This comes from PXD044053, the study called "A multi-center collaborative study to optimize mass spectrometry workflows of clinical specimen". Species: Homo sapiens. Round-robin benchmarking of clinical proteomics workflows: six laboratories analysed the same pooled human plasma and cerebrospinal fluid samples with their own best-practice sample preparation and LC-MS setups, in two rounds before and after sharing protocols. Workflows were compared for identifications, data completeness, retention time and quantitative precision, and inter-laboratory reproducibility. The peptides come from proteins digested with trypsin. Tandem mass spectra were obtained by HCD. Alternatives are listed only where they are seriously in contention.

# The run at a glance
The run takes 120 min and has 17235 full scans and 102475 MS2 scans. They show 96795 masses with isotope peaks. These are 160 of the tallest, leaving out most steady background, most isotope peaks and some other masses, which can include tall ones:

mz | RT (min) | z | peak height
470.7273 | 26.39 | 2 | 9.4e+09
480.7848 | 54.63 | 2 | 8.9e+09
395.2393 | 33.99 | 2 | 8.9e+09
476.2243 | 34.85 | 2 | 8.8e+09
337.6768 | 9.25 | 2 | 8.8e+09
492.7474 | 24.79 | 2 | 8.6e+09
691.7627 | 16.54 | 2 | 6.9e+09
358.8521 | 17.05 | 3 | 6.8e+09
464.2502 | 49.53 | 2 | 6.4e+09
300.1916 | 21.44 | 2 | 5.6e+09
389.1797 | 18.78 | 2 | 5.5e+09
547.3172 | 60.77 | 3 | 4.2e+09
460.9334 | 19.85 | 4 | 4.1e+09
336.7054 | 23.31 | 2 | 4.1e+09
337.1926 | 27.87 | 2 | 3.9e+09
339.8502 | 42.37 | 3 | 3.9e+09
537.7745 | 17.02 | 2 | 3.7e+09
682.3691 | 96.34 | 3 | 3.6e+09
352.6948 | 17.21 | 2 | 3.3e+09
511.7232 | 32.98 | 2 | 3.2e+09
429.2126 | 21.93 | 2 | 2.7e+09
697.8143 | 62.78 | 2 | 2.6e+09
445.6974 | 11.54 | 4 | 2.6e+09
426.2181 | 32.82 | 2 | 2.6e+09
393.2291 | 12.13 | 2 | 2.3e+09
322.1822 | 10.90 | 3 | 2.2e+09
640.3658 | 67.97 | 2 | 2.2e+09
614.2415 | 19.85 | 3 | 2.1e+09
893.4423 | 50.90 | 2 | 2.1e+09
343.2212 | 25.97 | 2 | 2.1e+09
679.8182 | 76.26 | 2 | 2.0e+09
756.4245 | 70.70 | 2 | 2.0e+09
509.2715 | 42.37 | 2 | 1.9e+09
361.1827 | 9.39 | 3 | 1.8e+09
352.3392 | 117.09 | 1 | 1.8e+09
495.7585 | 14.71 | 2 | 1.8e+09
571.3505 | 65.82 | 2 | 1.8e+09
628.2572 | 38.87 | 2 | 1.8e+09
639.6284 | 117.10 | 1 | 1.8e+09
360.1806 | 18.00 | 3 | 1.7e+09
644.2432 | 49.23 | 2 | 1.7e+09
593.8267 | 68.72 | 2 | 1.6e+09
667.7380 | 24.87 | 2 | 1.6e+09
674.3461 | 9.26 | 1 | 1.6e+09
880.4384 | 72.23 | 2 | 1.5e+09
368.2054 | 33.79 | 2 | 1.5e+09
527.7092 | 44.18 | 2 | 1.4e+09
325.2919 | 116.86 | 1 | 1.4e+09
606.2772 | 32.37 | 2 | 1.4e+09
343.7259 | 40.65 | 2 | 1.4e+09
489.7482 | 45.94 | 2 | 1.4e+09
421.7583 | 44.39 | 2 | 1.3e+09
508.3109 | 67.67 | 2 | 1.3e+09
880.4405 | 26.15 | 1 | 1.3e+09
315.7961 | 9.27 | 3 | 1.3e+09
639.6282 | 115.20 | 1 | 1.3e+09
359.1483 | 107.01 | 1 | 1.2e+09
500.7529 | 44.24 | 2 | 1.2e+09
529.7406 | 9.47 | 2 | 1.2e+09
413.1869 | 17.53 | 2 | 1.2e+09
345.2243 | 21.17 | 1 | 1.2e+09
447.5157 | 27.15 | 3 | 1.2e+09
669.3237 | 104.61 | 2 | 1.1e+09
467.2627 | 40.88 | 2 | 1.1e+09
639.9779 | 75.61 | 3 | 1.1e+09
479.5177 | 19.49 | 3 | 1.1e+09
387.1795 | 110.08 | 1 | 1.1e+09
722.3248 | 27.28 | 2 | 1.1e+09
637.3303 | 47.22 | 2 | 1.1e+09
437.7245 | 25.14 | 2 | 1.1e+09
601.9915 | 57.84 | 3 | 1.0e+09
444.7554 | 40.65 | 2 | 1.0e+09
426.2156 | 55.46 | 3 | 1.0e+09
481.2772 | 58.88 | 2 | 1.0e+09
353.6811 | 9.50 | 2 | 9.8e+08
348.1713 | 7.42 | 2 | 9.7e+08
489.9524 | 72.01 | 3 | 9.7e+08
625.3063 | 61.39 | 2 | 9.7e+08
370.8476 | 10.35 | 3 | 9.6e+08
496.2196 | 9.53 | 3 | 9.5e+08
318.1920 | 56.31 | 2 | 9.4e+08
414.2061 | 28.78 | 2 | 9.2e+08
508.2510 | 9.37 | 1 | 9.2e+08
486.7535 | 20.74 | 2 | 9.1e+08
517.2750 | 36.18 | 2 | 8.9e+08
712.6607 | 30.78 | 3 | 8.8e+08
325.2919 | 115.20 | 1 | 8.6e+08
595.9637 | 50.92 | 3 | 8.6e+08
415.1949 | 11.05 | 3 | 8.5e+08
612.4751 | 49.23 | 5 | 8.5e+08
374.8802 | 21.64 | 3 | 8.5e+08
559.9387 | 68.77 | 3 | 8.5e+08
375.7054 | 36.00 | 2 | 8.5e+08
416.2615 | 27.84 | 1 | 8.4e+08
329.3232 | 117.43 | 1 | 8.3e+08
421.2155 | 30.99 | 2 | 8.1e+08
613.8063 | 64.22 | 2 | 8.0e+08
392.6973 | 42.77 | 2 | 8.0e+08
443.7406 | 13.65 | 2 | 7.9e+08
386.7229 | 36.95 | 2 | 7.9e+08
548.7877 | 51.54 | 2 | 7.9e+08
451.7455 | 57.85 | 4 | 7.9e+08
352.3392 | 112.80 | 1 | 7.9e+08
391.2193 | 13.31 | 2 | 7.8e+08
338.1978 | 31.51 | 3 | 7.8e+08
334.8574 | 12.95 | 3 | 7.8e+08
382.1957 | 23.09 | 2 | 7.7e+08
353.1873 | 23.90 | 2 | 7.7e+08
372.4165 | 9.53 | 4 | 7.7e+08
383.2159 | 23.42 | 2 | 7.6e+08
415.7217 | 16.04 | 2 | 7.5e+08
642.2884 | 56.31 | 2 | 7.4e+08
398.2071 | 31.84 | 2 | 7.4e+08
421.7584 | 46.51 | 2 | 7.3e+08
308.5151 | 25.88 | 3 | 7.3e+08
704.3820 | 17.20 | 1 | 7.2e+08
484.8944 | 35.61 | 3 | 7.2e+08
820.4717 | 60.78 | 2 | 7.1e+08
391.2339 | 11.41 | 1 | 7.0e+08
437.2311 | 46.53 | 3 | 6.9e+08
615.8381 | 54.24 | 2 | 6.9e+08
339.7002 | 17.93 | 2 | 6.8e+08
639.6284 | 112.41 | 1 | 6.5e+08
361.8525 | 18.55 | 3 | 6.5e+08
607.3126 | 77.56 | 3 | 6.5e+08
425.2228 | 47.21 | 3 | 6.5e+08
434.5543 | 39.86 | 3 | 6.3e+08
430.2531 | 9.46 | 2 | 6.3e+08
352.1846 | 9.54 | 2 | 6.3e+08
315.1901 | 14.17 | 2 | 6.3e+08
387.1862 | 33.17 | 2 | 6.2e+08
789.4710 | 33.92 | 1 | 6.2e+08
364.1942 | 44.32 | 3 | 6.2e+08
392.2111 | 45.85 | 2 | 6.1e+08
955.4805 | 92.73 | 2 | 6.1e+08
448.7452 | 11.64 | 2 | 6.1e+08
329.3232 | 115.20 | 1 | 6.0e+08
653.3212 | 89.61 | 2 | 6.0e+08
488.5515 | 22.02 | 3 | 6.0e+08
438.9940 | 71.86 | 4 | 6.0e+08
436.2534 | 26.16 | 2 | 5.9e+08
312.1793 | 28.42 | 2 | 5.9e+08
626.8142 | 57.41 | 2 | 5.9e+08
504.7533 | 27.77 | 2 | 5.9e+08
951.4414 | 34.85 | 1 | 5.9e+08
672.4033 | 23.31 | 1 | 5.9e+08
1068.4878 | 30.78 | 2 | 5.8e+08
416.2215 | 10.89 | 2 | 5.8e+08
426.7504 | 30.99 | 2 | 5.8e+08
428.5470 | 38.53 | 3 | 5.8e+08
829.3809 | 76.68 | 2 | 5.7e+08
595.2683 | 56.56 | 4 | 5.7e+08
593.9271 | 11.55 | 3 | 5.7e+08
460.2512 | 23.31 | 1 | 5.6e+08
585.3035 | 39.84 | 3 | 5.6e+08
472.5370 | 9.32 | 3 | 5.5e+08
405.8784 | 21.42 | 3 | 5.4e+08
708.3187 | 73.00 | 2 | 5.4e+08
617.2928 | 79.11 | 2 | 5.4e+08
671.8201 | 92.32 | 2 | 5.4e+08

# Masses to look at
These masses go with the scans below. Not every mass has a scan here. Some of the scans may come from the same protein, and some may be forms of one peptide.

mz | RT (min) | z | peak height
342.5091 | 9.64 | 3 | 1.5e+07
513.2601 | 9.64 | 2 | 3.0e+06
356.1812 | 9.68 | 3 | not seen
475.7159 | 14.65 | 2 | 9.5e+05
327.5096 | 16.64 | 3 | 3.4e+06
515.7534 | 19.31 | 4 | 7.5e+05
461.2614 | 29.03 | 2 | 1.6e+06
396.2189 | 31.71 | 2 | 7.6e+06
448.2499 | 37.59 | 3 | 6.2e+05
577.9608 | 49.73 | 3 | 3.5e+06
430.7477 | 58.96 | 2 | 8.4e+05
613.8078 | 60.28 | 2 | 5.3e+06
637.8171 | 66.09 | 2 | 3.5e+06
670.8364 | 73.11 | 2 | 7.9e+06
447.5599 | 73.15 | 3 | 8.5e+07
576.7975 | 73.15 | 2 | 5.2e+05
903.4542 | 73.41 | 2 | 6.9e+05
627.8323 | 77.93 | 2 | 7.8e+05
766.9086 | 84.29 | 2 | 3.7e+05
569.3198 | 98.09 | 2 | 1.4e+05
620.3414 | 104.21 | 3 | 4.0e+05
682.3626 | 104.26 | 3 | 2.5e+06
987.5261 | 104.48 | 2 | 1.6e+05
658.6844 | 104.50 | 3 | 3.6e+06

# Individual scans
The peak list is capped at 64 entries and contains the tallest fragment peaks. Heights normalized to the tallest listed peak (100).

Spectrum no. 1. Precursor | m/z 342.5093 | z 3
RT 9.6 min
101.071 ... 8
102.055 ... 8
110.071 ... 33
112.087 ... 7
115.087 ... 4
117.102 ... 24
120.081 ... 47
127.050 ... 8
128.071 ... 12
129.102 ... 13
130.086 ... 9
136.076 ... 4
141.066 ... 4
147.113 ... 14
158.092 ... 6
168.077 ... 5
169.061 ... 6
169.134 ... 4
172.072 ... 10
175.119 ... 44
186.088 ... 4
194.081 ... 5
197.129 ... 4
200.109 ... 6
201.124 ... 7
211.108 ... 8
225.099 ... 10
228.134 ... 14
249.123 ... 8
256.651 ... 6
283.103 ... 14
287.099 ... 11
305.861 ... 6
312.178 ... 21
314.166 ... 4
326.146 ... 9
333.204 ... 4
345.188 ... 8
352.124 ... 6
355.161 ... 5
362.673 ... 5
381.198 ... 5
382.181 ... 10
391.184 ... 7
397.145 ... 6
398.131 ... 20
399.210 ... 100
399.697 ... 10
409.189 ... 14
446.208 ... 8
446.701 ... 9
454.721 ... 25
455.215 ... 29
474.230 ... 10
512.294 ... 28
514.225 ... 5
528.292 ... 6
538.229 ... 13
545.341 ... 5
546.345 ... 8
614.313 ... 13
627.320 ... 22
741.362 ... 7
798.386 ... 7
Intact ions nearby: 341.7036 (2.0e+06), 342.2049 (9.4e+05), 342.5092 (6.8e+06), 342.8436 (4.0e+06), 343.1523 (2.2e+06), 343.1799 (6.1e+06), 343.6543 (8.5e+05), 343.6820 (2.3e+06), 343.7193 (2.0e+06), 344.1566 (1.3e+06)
Candidate: VQGNDISHR
How sure: 99%
Source protein: V-set and transmembrane domain-containing protein 2B (VSTM2B, A6NLU5)
Matched peaks:
mz,ion
101.071,Q immonium
110.071,H immonium
112.087,R-NH3 immonium
158.092,y1-NH3
172.072,int. GN
175.119,y1
186.088,int. QG
200.109,y3^2
201.124,int. IS
211.108,b2-NH3
225.099,int. SH
228.134,b2
256.651,y4^2
287.099,int. GND
312.178,y2
314.166,y5^2
362.673,y6-NH3^2
381.198,y3-H2O
382.181,y3-NH3
391.184,y7-NH3^2
399.210,y3
399.697,y7^2
454.721,y8-H2O^2
455.215,y8-NH3^2
512.294,y4
514.225,b5
741.362,y6
798.386,y7

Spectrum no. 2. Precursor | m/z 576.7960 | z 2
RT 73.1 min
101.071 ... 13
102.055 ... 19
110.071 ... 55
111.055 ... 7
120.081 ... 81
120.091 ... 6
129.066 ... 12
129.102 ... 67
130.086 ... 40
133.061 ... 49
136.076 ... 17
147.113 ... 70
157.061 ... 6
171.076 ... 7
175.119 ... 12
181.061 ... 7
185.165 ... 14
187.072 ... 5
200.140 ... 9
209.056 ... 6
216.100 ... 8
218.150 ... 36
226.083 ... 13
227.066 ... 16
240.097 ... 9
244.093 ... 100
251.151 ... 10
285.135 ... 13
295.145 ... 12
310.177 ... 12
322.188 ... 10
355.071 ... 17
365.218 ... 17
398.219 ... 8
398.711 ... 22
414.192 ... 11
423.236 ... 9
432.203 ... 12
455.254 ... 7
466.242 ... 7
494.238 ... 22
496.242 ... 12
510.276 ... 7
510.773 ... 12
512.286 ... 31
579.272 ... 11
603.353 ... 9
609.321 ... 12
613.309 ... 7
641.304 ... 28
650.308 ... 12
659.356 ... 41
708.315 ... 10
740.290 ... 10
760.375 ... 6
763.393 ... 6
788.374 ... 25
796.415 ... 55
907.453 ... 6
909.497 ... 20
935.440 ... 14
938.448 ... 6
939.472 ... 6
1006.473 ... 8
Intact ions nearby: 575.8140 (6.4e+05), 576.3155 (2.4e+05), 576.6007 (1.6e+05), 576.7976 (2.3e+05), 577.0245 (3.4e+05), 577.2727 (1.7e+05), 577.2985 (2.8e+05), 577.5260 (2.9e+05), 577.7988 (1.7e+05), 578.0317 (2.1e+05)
Candidate: DQIHFFFAK
How sure: 99%
Source protein: Antithrombin-III (SERPINC1, P01008)
Matched peaks:
mz,ion
101.071,Q immonium
110.071,H immonium
120.081,F immonium
129.102,y1-H2O
130.086,y1-NH3
147.113,y1
200.140,y2-H2O
216.100,a2
218.150,y2
226.083,b2-H2O
227.066,b2-NH3
244.093,b2
251.151,int. IH
285.135,int. HF
295.145,int. FF
365.218,y3
398.219,int. IHF
398.711,y6^2
432.203,int. HFF
455.254,y7^2
466.242,a4
494.238,b4
510.773,y8-NH3^2
512.286,y4
579.272,int. HFFF
613.309,a5
641.304,b5
659.356,y5
760.375,a6
788.374,b6
796.415,y6
907.453,a7
909.497,y7
935.440,b7
1006.473,b8

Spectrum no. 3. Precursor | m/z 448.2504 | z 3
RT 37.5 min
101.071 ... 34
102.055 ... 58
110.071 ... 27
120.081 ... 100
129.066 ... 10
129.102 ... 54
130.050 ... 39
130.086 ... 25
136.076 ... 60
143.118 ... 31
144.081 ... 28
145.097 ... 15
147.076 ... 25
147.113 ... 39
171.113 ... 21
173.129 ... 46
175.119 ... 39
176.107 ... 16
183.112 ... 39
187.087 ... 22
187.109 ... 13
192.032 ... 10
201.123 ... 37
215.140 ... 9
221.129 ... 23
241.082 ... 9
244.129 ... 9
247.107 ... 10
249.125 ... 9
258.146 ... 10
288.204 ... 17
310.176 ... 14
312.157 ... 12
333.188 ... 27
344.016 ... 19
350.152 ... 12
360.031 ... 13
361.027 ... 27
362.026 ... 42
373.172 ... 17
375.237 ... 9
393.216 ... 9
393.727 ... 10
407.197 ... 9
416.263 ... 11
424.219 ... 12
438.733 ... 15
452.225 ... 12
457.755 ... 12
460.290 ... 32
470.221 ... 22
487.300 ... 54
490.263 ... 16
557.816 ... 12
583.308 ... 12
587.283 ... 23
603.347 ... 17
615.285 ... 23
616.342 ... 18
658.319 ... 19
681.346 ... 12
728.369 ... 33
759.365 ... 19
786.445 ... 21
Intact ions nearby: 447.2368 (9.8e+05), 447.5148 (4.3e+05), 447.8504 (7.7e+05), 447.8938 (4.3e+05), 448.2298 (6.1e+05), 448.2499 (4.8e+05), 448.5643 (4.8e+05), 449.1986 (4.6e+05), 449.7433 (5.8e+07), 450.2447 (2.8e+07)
Candidate: EVTVQGLEPSRK
How sure: 99%
Source protein: Tenascin-X (TNXB, P22105)
Matched peaks:
mz,ion
101.071,Q immonium
102.055,a1
129.102,y1-H2O
130.086,y1-NH3
147.113,y1
201.123,a2
312.157,b3-H2O
393.727,y7^2
457.755,y8^2
487.300,y4
557.816,y10^2
616.342,y5
786.445,y7

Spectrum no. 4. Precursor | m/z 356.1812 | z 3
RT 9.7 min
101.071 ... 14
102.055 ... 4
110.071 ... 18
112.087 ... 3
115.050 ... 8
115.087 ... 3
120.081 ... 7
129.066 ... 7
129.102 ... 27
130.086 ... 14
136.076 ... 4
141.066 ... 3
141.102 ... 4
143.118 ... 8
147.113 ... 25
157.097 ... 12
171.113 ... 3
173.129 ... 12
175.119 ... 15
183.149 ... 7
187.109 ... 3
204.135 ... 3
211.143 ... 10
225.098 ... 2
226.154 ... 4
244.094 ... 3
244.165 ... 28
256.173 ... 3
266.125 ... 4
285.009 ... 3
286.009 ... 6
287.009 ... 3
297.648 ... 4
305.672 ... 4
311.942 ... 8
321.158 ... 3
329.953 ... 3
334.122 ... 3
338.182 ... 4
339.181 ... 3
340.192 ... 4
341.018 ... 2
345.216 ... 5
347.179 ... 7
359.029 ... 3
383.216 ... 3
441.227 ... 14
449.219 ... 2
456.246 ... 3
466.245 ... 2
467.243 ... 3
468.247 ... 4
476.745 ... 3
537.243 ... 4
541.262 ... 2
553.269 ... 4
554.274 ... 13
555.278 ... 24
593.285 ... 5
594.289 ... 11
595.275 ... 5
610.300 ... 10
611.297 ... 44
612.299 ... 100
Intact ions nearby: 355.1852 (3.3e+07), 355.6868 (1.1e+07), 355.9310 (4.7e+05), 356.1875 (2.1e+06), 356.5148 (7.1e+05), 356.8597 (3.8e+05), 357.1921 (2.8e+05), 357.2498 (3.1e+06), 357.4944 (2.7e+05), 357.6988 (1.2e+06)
Candidate: GGAGDVHQPTK
How sure: 95%
Source protein: Neurexin-2 (NRXN2, Q9P2S2)
Matched peaks:
mz,ion
101.071,Q immonium
110.071,H immonium
115.050,b2
129.102,y1-H2O
130.086,y1-NH3
147.113,y1
225.098,b4-H2O
305.672,y5^2
345.216,y3
441.227,y8^2
456.246,y4-NH3
476.745,y9^2

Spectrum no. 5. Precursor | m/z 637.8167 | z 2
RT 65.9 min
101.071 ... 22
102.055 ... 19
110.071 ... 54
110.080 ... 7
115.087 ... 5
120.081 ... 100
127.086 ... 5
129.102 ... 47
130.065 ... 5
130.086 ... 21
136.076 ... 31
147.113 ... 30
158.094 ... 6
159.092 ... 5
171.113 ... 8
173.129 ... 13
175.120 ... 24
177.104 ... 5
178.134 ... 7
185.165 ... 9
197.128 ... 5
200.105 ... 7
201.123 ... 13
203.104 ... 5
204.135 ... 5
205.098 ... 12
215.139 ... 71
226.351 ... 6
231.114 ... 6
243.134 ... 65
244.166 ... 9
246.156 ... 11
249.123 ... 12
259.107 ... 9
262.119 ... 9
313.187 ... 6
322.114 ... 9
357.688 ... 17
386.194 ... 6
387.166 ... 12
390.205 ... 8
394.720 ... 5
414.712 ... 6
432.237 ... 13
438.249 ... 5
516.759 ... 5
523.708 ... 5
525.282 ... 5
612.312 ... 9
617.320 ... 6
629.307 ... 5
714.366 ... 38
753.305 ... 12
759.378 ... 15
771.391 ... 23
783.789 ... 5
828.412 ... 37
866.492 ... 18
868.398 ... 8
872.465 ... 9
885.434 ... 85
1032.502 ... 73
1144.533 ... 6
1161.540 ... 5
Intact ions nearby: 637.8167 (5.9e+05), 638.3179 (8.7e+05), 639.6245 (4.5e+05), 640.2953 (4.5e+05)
Candidate: LEFGGGPGQWAR
How sure: 99%
Source protein: Neurexin-2 (NRXN2, Q9P2S2)
Matched peaks:
mz,ion
101.071,Q immonium
102.055,E immonium
120.081,F immonium
158.094,y1-NH3
159.092,W immonium
175.120,y1
177.104,int. FG-CO
205.098,int. FG
215.139,a2
243.134,b2
246.156,y2
262.119,int. FGG
357.688,y6^2
386.194,y7^2
390.205,b3
414.712,y8^2
432.237,y3
516.759,y10^2
617.320,y5
629.307,prec-NH3^2
714.366,y6
771.391,y7
828.412,y8
868.398,y9-NH3
885.434,y9
1032.502,y10
1144.533,y11-NH3
1161.540,y11

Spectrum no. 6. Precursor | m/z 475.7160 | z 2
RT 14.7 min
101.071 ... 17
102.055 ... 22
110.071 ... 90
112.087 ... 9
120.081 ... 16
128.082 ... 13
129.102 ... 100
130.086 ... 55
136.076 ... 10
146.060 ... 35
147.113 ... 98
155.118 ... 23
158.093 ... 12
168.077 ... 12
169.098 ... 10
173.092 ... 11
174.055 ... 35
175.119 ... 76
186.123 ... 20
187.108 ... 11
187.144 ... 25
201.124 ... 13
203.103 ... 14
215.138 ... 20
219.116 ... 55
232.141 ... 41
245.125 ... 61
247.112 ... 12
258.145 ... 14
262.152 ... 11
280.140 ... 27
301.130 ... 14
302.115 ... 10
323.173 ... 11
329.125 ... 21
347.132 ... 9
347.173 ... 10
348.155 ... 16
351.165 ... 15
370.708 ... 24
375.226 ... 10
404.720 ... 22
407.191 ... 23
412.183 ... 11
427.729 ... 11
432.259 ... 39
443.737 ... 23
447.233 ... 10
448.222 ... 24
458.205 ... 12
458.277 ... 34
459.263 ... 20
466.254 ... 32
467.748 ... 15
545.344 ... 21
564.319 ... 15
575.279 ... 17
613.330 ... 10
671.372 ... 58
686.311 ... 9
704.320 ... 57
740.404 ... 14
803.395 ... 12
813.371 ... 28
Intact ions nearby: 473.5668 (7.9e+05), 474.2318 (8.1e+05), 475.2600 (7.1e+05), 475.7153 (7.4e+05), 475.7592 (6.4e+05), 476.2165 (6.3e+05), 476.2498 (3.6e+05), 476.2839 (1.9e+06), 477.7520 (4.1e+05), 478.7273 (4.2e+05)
Candidate: M[+15.9949]VEEVDGR
How sure: 99%
Source protein: Receptor-type tyrosine-protein phosphatase delta (PTPRD, P23468)
Matched peaks:
mz,ion
102.055,E immonium
112.087,R-NH3 immonium
158.093,y1-NH3
175.119,y1
219.116,a2
232.141,y2
247.112,b2
347.173,y3
348.155,a3
575.279,y5
686.311,y6-H2O
704.320,y6
803.395,y7

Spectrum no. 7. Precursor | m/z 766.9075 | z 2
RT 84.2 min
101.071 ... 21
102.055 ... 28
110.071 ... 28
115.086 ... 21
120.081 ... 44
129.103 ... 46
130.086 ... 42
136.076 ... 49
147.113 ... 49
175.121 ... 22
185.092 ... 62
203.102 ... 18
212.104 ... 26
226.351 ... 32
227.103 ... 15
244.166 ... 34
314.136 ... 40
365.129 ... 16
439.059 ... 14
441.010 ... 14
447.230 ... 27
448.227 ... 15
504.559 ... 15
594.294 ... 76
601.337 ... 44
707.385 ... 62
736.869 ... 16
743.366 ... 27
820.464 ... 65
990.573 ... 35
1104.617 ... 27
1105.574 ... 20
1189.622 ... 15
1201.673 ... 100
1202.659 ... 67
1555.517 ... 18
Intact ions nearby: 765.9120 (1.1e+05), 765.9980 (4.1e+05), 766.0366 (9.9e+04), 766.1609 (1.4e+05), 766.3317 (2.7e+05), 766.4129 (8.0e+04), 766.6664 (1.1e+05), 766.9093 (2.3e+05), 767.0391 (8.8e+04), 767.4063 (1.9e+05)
Candidate: TTEPNGLLLFSQGR
How sure: 99%
Source protein: Neurexin-2 (NRXN2, Q9P2S2)
Matched peaks:
mz,ion
101.071,Q immonium
102.055,E immonium
120.081,F immonium
175.121,y1
185.092,b2-H2O
203.102,b2
212.104,int. PN
227.103,int. EP
314.136,b3-H2O
447.230,y4
594.294,y5
601.337,y11^2
707.385,y6
820.464,y7
990.573,y9
1104.617,y10
1201.673,y11

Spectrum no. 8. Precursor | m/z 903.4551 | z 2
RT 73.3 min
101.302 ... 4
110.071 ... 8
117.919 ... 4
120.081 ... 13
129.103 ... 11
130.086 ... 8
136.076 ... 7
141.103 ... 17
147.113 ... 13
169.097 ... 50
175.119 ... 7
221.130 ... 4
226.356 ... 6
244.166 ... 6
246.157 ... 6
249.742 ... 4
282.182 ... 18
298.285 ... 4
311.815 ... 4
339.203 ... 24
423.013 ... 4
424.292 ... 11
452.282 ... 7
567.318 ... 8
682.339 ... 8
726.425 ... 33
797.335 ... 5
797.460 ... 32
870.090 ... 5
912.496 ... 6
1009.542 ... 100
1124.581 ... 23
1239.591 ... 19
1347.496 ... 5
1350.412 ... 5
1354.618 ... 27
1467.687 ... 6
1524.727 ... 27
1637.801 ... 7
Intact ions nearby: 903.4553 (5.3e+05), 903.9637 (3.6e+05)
Candidate: PALGLDDDPDAPAAQLAR
How sure: 99%
Source protein: ProSAAS (PCSK1N, Q9UHG2)
Matched peaks:
mz,ion
141.103,a2
169.097,b2
175.119,y1
246.157,y2
282.182,b3
339.203,b4
424.292,a5
452.282,b5
567.318,b6
682.339,b7
726.425,y7
797.460,y8
912.496,y9
1009.542,y10
1124.581,y11
1239.591,y12
1354.618,y13
1467.687,y14
1524.727,y15
1637.801,y16

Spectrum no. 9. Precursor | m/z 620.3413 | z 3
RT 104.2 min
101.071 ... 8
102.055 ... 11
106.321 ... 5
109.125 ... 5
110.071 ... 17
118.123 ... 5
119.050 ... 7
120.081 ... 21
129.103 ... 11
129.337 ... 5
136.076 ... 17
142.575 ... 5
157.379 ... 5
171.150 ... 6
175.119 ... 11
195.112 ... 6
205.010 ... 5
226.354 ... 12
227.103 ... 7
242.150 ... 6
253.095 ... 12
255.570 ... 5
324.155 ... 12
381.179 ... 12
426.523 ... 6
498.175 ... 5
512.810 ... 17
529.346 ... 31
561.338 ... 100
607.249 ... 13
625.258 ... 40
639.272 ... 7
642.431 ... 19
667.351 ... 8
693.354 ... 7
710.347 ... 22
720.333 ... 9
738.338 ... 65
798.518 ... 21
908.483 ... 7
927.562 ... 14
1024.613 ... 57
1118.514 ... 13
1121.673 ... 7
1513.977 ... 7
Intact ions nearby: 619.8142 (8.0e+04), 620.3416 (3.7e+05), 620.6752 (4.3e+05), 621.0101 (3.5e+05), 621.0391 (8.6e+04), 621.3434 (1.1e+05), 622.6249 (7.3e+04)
Candidate: HDVGSELPPEGVLGALLR
How sure: 99%
Source protein: ProSAAS (PCSK1N, Q9UHG2)
Matched peaks:
mz,ion
102.055,E immonium
110.071,H immonium
175.119,y1
195.112,int. PP
227.103,int. PE
242.150,int. LGA
253.095,b2
324.155,int. PPE
381.179,int. PPEG
512.810,y10^2
529.346,y5
561.338,y11^2
607.249,b6-H2O
625.258,b6
642.431,y6
710.347,a7
720.333,b7-H2O
738.338,b7
798.518,y8
927.562,y9
1024.613,y10
1118.514,b11
1121.673,y11

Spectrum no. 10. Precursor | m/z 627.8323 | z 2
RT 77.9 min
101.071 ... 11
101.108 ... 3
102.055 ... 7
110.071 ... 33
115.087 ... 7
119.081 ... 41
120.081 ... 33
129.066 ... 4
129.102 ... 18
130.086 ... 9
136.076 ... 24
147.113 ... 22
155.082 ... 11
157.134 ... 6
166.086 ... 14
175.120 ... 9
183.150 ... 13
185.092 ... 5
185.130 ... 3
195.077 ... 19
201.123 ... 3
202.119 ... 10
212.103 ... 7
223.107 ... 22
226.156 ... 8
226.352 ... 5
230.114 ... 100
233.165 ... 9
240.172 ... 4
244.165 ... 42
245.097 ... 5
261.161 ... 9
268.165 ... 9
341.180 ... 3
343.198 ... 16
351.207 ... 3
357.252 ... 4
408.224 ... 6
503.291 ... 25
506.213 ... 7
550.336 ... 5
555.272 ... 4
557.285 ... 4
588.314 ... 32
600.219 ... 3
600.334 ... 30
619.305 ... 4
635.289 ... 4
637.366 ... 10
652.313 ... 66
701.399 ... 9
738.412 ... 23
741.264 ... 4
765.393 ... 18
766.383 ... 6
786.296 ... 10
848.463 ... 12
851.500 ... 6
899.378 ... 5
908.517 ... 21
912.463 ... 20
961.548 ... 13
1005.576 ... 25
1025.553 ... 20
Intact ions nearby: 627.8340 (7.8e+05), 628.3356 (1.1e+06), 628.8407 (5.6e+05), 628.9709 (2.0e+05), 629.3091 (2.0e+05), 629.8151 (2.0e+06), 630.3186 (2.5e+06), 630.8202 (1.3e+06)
Candidate: TQIFLPM[+15.9949]NFK
How sure: 99%
Source protein: Ecto-ADP-ribosyltransferase 3 (ART3, Q13508)
Matched peaks:
mz,ion
101.071,Q immonium
101.108,K immonium
120.081,F immonium
129.102,y1-H2O
130.086,y1-NH3
147.113,y1
202.119,a2
212.103,b2-H2O
230.114,b2
343.198,b3
408.224,y3
588.314,y5-CH4SO
635.289,y5-NH3
652.313,y5
701.399,y6-CH4SO
765.393,y6
848.463,y7-CH4SO
912.463,y7
961.548,y8-CH4SO
1025.553,y8

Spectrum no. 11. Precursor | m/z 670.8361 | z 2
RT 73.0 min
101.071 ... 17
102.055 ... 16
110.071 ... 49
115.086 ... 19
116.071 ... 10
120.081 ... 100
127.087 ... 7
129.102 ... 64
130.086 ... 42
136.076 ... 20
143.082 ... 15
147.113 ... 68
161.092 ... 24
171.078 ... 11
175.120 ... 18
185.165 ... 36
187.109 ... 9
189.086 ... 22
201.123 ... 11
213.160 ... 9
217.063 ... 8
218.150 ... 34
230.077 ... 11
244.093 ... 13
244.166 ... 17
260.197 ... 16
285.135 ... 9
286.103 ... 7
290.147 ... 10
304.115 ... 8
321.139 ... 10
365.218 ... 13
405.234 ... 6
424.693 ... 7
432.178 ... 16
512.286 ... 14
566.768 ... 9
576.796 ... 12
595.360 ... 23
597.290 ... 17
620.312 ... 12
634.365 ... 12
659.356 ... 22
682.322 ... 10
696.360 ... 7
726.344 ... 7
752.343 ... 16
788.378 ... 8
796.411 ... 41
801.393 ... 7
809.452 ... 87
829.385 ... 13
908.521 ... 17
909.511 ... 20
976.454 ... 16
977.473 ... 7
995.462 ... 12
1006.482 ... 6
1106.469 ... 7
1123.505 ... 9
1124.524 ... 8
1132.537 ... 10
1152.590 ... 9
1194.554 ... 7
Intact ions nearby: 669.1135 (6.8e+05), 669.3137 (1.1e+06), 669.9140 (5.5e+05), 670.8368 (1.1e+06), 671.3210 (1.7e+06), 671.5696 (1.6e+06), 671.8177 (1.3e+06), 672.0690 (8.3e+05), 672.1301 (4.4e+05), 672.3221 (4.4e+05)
Against scan 2, this peptide measures about 188.08 Da heavier. The peaks in common include scan 2's y1, y2, y3, y4, y5, y6 and y7. Shifted by that mass: that scan's b2 to 432.178 (b4 here), b4 to 682.322 (b6 here), b5 to 829.385 (b7 here), b6 to 976.454 (b8 here), b7 to 1123.505 (b9 here).
Candidate: TSDQIHFFFAK
How sure: 99%
Source protein: Antithrombin-III (SERPINC1, P01008)
Matched peaks:
mz,ion
101.071,Q immonium
110.071,H immonium
120.081,F immonium
129.102,y1-H2O
130.086,y1-NH3
147.113,y1
161.092,a2
171.078,b2-H2O
189.086,b2
201.123,y2-NH3
218.150,y2
244.093,int. DQ
285.135,int. HF
286.103,b3-H2O
304.115,b3
365.218,y3
432.178,b4
512.286,y4
576.796,y9^2
620.312,y10^2
659.356,y5
682.322,b6
796.411,y6
801.393,a7
829.385,b7
909.511,y7
976.454,b8
1123.505,b9
1152.590,y9
1194.554,b10

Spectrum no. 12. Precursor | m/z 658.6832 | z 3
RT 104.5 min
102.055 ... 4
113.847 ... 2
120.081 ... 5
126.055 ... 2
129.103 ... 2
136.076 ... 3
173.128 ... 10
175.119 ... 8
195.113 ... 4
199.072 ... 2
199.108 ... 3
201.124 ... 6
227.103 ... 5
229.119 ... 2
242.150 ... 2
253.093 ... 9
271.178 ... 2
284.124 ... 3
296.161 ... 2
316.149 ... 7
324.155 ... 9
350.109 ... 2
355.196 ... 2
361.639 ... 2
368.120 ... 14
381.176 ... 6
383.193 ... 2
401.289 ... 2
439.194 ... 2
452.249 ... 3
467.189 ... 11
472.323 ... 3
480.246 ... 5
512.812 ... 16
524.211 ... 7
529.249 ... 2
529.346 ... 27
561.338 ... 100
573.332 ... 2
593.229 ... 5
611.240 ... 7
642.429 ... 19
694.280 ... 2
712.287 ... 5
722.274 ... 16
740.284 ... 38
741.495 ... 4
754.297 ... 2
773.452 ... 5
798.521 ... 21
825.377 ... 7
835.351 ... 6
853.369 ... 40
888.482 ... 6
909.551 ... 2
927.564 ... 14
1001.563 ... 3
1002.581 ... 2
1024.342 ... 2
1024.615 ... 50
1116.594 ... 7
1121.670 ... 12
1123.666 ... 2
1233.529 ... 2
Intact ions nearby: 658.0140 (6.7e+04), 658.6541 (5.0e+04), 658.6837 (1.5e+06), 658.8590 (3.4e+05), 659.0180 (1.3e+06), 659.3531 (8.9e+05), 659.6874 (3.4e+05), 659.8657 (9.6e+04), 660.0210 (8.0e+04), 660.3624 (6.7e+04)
Against scan 9, this peptide measures about 115.03 Da heavier. The peaks in common include scan 9's y5, y6, y8, y9, y10, y10^2, y11 and y11^2. Shifted by that mass: that scan's b2 to 368.120 (b3 here), b6 to 740.284 (b7 here), b7 to 853.369 (b8 here), b11 to 1233.529 (b12 here).
Candidate: DHDVGSELPPEGVLGALLR
How sure: 99%
Source protein: ProSAAS (PCSK1N, Q9UHG2)
Matched peaks:
mz,ion
102.055,E immonium
175.119,y1
195.113,int. PP
199.108,int. PE-CO
227.103,int. PE
242.150,int. LGA
253.093,b2
271.178,y2-NH3
284.124,int. PEG
324.155,int. PPE
350.109,b3-H2O
361.639,b7-H2O^2
368.120,b3
381.176,int. PPEG
383.193,int. PEGV
401.289,y3
439.194,a4
467.189,b4
472.323,y4
480.246,int. PPEGV
512.812,y10^2
524.211,b5
529.346,y5
561.338,y11^2
593.229,b6-H2O
611.240,b6
642.429,y6
712.287,a7
722.274,b7-H2O
740.284,b7
741.495,y7
798.521,y8
825.377,a8
835.351,b8-H2O
853.369,b8
909.551,y9-H2O
927.564,y9
1024.615,y10
1121.670,y11
1233.529,b12

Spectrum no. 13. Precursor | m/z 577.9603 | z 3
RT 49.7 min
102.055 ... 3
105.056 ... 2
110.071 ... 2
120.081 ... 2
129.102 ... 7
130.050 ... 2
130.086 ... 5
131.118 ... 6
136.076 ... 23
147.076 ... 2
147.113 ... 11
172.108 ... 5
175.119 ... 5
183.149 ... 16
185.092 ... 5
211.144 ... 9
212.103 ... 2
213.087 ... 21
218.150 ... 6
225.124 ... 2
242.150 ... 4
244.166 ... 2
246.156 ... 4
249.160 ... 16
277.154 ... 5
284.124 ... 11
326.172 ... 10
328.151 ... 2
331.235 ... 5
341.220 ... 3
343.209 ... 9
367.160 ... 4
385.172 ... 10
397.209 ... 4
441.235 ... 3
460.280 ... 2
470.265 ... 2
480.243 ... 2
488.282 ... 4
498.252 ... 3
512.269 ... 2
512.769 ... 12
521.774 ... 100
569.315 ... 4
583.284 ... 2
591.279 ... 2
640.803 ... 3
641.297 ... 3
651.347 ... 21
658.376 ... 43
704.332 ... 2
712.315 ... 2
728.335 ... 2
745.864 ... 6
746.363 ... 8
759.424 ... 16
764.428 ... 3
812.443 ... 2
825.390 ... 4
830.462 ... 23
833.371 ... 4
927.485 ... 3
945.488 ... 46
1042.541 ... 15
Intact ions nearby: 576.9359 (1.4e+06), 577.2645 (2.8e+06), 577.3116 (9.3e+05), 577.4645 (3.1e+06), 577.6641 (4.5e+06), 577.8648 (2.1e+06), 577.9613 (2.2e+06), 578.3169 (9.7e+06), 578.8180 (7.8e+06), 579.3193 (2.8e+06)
Candidate: LQPLDFK[+57.0215]ENAEQSR
How sure: 40%
Source protein: Antithrombin-III (SERPINC1, P01008), if the peptide is right
Matched peaks:
mz,ion
102.055,E immonium
120.081,F immonium
175.119,y1
225.124,b2-NH3
242.150,b2
583.284,y9^2
640.803,y10^2
704.332,y6
745.864,y12^2
746.363,y12^2 isotope
833.371,y7

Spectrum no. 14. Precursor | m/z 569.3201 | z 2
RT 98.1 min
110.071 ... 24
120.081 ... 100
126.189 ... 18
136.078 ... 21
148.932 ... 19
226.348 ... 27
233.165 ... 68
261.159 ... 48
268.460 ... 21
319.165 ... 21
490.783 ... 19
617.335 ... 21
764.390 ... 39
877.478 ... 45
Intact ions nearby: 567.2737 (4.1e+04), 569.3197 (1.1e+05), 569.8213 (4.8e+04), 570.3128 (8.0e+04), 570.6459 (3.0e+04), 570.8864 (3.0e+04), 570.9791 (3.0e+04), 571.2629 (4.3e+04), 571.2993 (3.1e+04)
Candidate: FLLFGIQDGK
How sure: 85%
Matched peaks:
mz,ion
120.081,F immonium
233.165,a2
261.159,b2
319.165,y3
617.335,y6
764.390,y7
877.478,y8

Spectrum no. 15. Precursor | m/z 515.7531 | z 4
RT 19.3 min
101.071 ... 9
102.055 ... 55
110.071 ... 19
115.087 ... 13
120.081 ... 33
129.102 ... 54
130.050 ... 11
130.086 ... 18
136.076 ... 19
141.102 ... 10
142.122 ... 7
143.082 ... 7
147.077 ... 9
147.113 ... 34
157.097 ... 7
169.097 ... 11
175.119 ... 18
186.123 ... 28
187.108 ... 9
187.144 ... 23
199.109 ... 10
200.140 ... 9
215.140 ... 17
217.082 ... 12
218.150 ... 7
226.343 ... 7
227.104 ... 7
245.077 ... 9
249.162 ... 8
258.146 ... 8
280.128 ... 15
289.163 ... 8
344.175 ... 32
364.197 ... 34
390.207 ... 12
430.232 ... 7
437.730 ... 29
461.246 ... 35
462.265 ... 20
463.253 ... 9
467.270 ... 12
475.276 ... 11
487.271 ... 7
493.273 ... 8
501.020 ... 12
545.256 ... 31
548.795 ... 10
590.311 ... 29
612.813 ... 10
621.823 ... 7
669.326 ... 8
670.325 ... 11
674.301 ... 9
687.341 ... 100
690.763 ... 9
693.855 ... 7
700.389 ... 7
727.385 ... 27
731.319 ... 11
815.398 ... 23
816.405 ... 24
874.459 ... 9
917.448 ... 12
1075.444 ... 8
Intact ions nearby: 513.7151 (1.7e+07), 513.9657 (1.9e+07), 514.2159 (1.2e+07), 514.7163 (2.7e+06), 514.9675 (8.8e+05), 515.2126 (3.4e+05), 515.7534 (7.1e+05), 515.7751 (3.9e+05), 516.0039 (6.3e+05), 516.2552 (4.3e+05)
Candidate: KATEDEGSEQK[+57.0215]IPEATNR
How sure: 70%
Source protein: Antithrombin-III (SERPINC1, P01008), if the peptide is right
Matched peaks:
mz,ion
101.071,Q immonium
102.055,E immonium
175.119,y1
200.140,b2
289.163,y2
344.175,y6^2
390.207,y3
430.232,b4
461.246,y4
493.273,y8^2
545.256,b5
548.795,y9-NH3^2
612.813,y10-H2O^2
621.823,y10^2
669.326,y6-H2O
670.325,y6-NH3
674.301,b6
687.341,y6
693.855,y12^2
731.319,b7
1075.444,b10

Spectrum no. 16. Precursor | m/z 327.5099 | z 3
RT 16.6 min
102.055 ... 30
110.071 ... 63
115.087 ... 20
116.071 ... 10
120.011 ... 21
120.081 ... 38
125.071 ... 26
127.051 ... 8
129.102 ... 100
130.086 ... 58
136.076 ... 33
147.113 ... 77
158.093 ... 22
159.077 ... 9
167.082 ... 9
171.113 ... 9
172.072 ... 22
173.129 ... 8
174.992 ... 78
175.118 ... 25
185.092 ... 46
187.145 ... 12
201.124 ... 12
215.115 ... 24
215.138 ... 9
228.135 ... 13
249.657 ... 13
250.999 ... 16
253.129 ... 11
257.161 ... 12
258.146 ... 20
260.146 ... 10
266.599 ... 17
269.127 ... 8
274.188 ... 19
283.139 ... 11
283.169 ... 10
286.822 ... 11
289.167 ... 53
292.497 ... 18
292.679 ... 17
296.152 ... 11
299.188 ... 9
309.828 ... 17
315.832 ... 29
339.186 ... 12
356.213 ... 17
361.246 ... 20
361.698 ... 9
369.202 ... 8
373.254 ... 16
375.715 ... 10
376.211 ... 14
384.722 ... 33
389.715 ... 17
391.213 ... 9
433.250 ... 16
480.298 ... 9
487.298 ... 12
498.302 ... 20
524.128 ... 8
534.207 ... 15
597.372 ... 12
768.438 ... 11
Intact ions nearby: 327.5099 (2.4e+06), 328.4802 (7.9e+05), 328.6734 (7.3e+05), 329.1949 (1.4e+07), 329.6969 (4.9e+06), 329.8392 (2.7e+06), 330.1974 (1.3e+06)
Candidate: DPGNVHTLK
How sure: 99%
Source protein: Neurexin-2 (NRXN2, Q9P2S2)
Matched peaks:
mz,ion
110.071,H immonium
129.102,y1-H2O
130.086,y1-NH3
147.113,y1
185.092,a2
249.657,y4^2
269.127,int. PGN
289.167,y8^3
299.188,y5^2
356.213,y6^2
361.246,y3
375.715,y7-H2O^2
376.211,y7-NH3^2
384.722,y7^2
433.250,y8^2
480.298,y4-H2O
498.302,y4
597.372,y5
768.438,y7

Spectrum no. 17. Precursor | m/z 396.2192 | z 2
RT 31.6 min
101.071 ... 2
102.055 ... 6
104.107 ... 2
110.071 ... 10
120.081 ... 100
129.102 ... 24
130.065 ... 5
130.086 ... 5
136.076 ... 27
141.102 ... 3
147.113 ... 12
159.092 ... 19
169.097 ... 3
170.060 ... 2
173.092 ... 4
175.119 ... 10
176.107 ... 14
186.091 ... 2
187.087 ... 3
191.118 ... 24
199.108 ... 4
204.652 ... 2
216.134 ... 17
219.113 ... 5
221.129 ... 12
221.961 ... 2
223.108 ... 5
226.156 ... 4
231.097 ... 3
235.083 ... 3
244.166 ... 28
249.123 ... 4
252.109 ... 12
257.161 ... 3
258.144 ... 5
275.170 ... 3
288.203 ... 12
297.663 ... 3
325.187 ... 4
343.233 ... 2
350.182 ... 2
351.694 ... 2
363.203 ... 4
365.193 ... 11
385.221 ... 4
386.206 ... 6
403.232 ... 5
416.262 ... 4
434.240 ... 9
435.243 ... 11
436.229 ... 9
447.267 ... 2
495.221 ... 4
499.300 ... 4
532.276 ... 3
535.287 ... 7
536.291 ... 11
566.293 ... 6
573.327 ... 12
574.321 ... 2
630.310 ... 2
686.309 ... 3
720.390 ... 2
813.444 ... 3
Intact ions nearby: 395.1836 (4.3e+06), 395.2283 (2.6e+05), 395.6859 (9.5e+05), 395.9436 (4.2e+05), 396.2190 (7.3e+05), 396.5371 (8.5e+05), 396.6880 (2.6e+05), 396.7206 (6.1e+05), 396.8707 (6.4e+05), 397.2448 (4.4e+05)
Candidate: AFTEVPK
How sure: 95%
Source protein: V-set and transmembrane domain-containing protein 2B (VSTM2B, A6NLU5)
Matched peaks:
mz,ion
102.055,E immonium
120.081,F immonium
129.102,y1-H2O
130.086,y1-NH3
147.113,y1
191.118,a2
219.113,b2
226.156,y2-H2O
244.166,y2
343.233,y3
351.694,y6-H2O^2
573.327,y5
720.390,y6

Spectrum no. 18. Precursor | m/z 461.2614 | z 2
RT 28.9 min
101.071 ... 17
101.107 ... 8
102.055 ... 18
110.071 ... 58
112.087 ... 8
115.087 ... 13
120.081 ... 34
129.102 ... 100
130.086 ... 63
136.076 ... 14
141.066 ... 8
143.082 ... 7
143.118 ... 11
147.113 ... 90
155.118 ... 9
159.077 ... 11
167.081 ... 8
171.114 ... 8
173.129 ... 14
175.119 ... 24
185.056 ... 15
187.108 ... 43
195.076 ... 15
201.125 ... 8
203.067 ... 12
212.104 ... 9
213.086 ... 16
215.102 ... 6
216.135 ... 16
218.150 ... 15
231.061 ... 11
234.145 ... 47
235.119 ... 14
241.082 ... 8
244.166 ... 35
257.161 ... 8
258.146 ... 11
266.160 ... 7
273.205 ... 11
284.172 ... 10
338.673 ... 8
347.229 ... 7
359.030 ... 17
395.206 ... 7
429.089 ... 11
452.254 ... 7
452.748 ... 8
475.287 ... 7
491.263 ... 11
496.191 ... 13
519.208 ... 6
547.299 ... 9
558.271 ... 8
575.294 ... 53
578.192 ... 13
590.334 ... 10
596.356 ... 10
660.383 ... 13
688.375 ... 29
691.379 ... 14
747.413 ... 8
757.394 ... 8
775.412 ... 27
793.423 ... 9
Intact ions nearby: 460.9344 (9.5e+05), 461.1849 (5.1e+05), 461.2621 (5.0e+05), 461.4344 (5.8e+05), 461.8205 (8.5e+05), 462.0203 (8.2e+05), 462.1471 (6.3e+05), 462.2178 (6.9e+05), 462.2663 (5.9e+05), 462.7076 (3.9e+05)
Candidate: RVW[+3.9949]ELSK
How sure: 85%
Source protein: Antithrombin-III (SERPINC1, P01008)
Matched peaks:
mz,ion
101.107,K immonium
102.055,E immonium
112.087,R-NH3 immonium
129.102,y1-H2O
130.086,y1-NH3
147.113,y1
216.135,y2-H2O
234.145,y2
347.229,y3
452.254,prec-H2O^2
452.748,prec-NH3^2
547.299,a4
558.271,b4-NH3
575.294,b4
660.383,a5
688.375,b5
747.413,a6
757.394,b6-H2O
775.412,b6

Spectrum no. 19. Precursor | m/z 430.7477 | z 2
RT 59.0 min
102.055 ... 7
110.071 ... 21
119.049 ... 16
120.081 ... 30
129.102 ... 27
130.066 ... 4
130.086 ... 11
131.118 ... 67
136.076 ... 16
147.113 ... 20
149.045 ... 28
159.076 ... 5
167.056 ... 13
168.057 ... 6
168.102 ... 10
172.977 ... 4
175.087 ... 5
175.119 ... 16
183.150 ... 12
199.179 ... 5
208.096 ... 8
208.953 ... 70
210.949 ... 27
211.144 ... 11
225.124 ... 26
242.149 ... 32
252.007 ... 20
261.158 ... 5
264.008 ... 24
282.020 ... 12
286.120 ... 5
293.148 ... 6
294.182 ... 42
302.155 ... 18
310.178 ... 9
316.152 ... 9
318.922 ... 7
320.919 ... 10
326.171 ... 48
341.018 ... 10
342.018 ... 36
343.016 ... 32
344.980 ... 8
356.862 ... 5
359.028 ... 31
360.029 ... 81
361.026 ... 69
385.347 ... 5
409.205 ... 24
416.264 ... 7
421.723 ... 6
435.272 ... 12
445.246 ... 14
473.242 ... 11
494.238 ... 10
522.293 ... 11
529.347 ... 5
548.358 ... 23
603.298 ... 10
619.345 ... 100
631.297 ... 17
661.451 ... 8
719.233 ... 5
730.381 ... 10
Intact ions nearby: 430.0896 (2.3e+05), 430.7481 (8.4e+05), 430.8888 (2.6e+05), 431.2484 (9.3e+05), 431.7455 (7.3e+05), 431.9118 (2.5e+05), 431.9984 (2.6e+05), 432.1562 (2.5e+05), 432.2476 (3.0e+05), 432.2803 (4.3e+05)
Candidate: LQPLDFK
How sure: 95%
Source protein: Antithrombin-III (SERPINC1, P01008)
Matched peaks:
mz,ion
120.081,F immonium
129.102,y1-H2O
130.086,y1-NH3
147.113,y1
225.124,b2-NH3
242.149,b2
294.182,y2
310.178,y5^2
326.171,int. PLD
409.205,y3
473.242,int. PLDF
522.293,y4
619.345,y5
730.381,y6-NH3

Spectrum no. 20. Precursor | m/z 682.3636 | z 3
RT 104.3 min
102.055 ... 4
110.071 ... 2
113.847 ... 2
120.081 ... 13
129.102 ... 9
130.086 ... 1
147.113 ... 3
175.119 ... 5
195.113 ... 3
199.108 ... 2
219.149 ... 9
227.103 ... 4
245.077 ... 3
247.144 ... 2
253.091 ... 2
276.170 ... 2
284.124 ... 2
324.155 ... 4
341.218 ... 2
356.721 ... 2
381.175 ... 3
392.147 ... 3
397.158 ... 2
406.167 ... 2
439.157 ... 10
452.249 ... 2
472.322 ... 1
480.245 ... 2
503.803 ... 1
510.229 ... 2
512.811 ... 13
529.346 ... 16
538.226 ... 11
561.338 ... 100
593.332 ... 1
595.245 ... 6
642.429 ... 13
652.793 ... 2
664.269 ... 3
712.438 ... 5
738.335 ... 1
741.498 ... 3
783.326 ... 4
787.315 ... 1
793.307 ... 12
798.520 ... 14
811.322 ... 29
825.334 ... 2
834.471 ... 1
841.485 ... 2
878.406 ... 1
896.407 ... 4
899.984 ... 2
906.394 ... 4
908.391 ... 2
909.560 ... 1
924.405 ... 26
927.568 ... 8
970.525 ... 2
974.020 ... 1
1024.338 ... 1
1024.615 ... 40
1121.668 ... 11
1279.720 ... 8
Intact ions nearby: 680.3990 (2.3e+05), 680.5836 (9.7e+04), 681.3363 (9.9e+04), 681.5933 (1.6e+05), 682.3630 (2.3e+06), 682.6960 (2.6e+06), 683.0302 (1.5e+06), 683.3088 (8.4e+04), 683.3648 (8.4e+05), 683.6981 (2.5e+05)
Relative to scan 12, the neutral mass is about 71.04 Da heavier. Recurring here: scan 12's y6, y7, y8, y9, y10, y10^2, y11 and y11^2. Shifted by that mass: that scan's b3 to 439.157 (b4 here), b4 to 538.226 (b5 here), b5 to 595.245 (b6 here), b7 to 811.322 (b8 here), b8 to 924.405 (b9 here).
Candidate: ADHDVGSELPPEGVLGALLR
How sure: 99%
Source protein: ProSAAS (PCSK1N, Q9UHG2)
Matched peaks:
mz,ion
102.055,E immonium
110.071,H immonium
175.119,y1
195.113,int. PP
199.108,int. PE-CO
227.103,int. PE
253.091,int. DH
284.124,int. PEG
324.155,int. PPE
341.218,int. VLGA
381.175,int. PPEG
397.158,b8-H2O^2
406.167,b8^2
439.157,b4
472.322,y4
480.245,int. PPEGV
503.803,y10-H2O^2
510.229,a5
512.811,y10^2
529.346,y5
538.226,b5
561.338,y11^2
593.332,int. PPEGVL
595.245,b6
642.429,y6
652.793,b13^2
664.269,b7-H2O
741.498,y7
783.326,a8
793.307,b8-H2O
798.520,y8
811.322,b8
896.407,a9
906.394,b9-H2O
909.560,y9-H2O
924.405,b9
927.568,y9
1024.615,y10
1121.668,y11

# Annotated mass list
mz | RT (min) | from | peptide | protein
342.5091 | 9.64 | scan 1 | VQGNDISHR | VSTM2B
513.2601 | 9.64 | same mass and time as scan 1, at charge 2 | VQGNDISHR | VSTM2B
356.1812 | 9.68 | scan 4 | GGAGDVHQPTK | NRXN2
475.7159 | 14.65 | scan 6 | M[+15.9949]VEEVDGR | PTPRD
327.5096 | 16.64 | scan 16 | DPGNVHTLK | NRXN2
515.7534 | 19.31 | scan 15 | KATEDEGSEQK[+57.0215]IPEATNR (uncertain) | SERPINC1, if the peptide is right
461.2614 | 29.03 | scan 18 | RVW[+3.9949]ELSK | SERPINC1
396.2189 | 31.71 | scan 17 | AFTEVPK | VSTM2B
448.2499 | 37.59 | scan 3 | EVTVQGLEPSRK | TNXB
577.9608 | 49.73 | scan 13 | LQPLDFK[+57.0215]ENAEQSR (only a guess) | SERPINC1, if the peptide is right
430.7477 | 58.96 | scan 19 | LQPLDFK | SERPINC1
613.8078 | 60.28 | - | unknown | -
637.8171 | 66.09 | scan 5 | LEFGGGPGQWAR | NRXN2
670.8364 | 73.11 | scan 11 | TSDQIHFFFAK | SERPINC1
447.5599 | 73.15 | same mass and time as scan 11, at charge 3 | TSDQIHFFFAK | SERPINC1
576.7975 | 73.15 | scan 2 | DQIHFFFAK | SERPINC1
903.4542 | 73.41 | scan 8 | PALGLDDDPDAPAAQLAR | PCSK1N
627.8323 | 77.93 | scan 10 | TQIFLPM[+15.9949]NFK | ART3
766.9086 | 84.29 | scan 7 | TTEPNGLLLFSQGR | NRXN2
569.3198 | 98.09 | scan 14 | FLLFGIQDGK | -
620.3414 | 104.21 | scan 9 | HDVGSELPPEGVLGALLR | PCSK1N
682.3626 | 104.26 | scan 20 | ADHDVGSELPPEGVLGALLR | PCSK1N
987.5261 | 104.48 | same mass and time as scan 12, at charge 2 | DHDVGSELPPEGVLGALLR | PCSK1N
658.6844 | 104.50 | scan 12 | DHDVGSELPPEGVLGALLR | PCSK1N

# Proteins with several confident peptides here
- Scans 1 and 17: 2 peptides of V-set and transmembrane domain-containing protein 2B (VSTM2B, A6NLU5). These scans cover residues 29-35 and 103-111 of its 285 residues.
- Scans 2, 11, 18 and 19: 4 peptides of Antithrombin-III (SERPINC1, P01008). These scans cover residues 79-85, 147-157 and 202-208 of its 464 residues. Scans 13 and 15 may belong here too.
- Scans 4, 5, 7 and 16: 4 peptides of Neurexin-2 (NRXN2, Q9P2S2). These scans cover residues 29-40, 273-283, 523-536 and 1009-1017 of its 1712 residues.
- Scans 8, 9, 12 and 20: 4 peptides of ProSAAS (PCSK1N, Q9UHG2). These scans cover residues 121-138 and 222-241 of its 260 residues.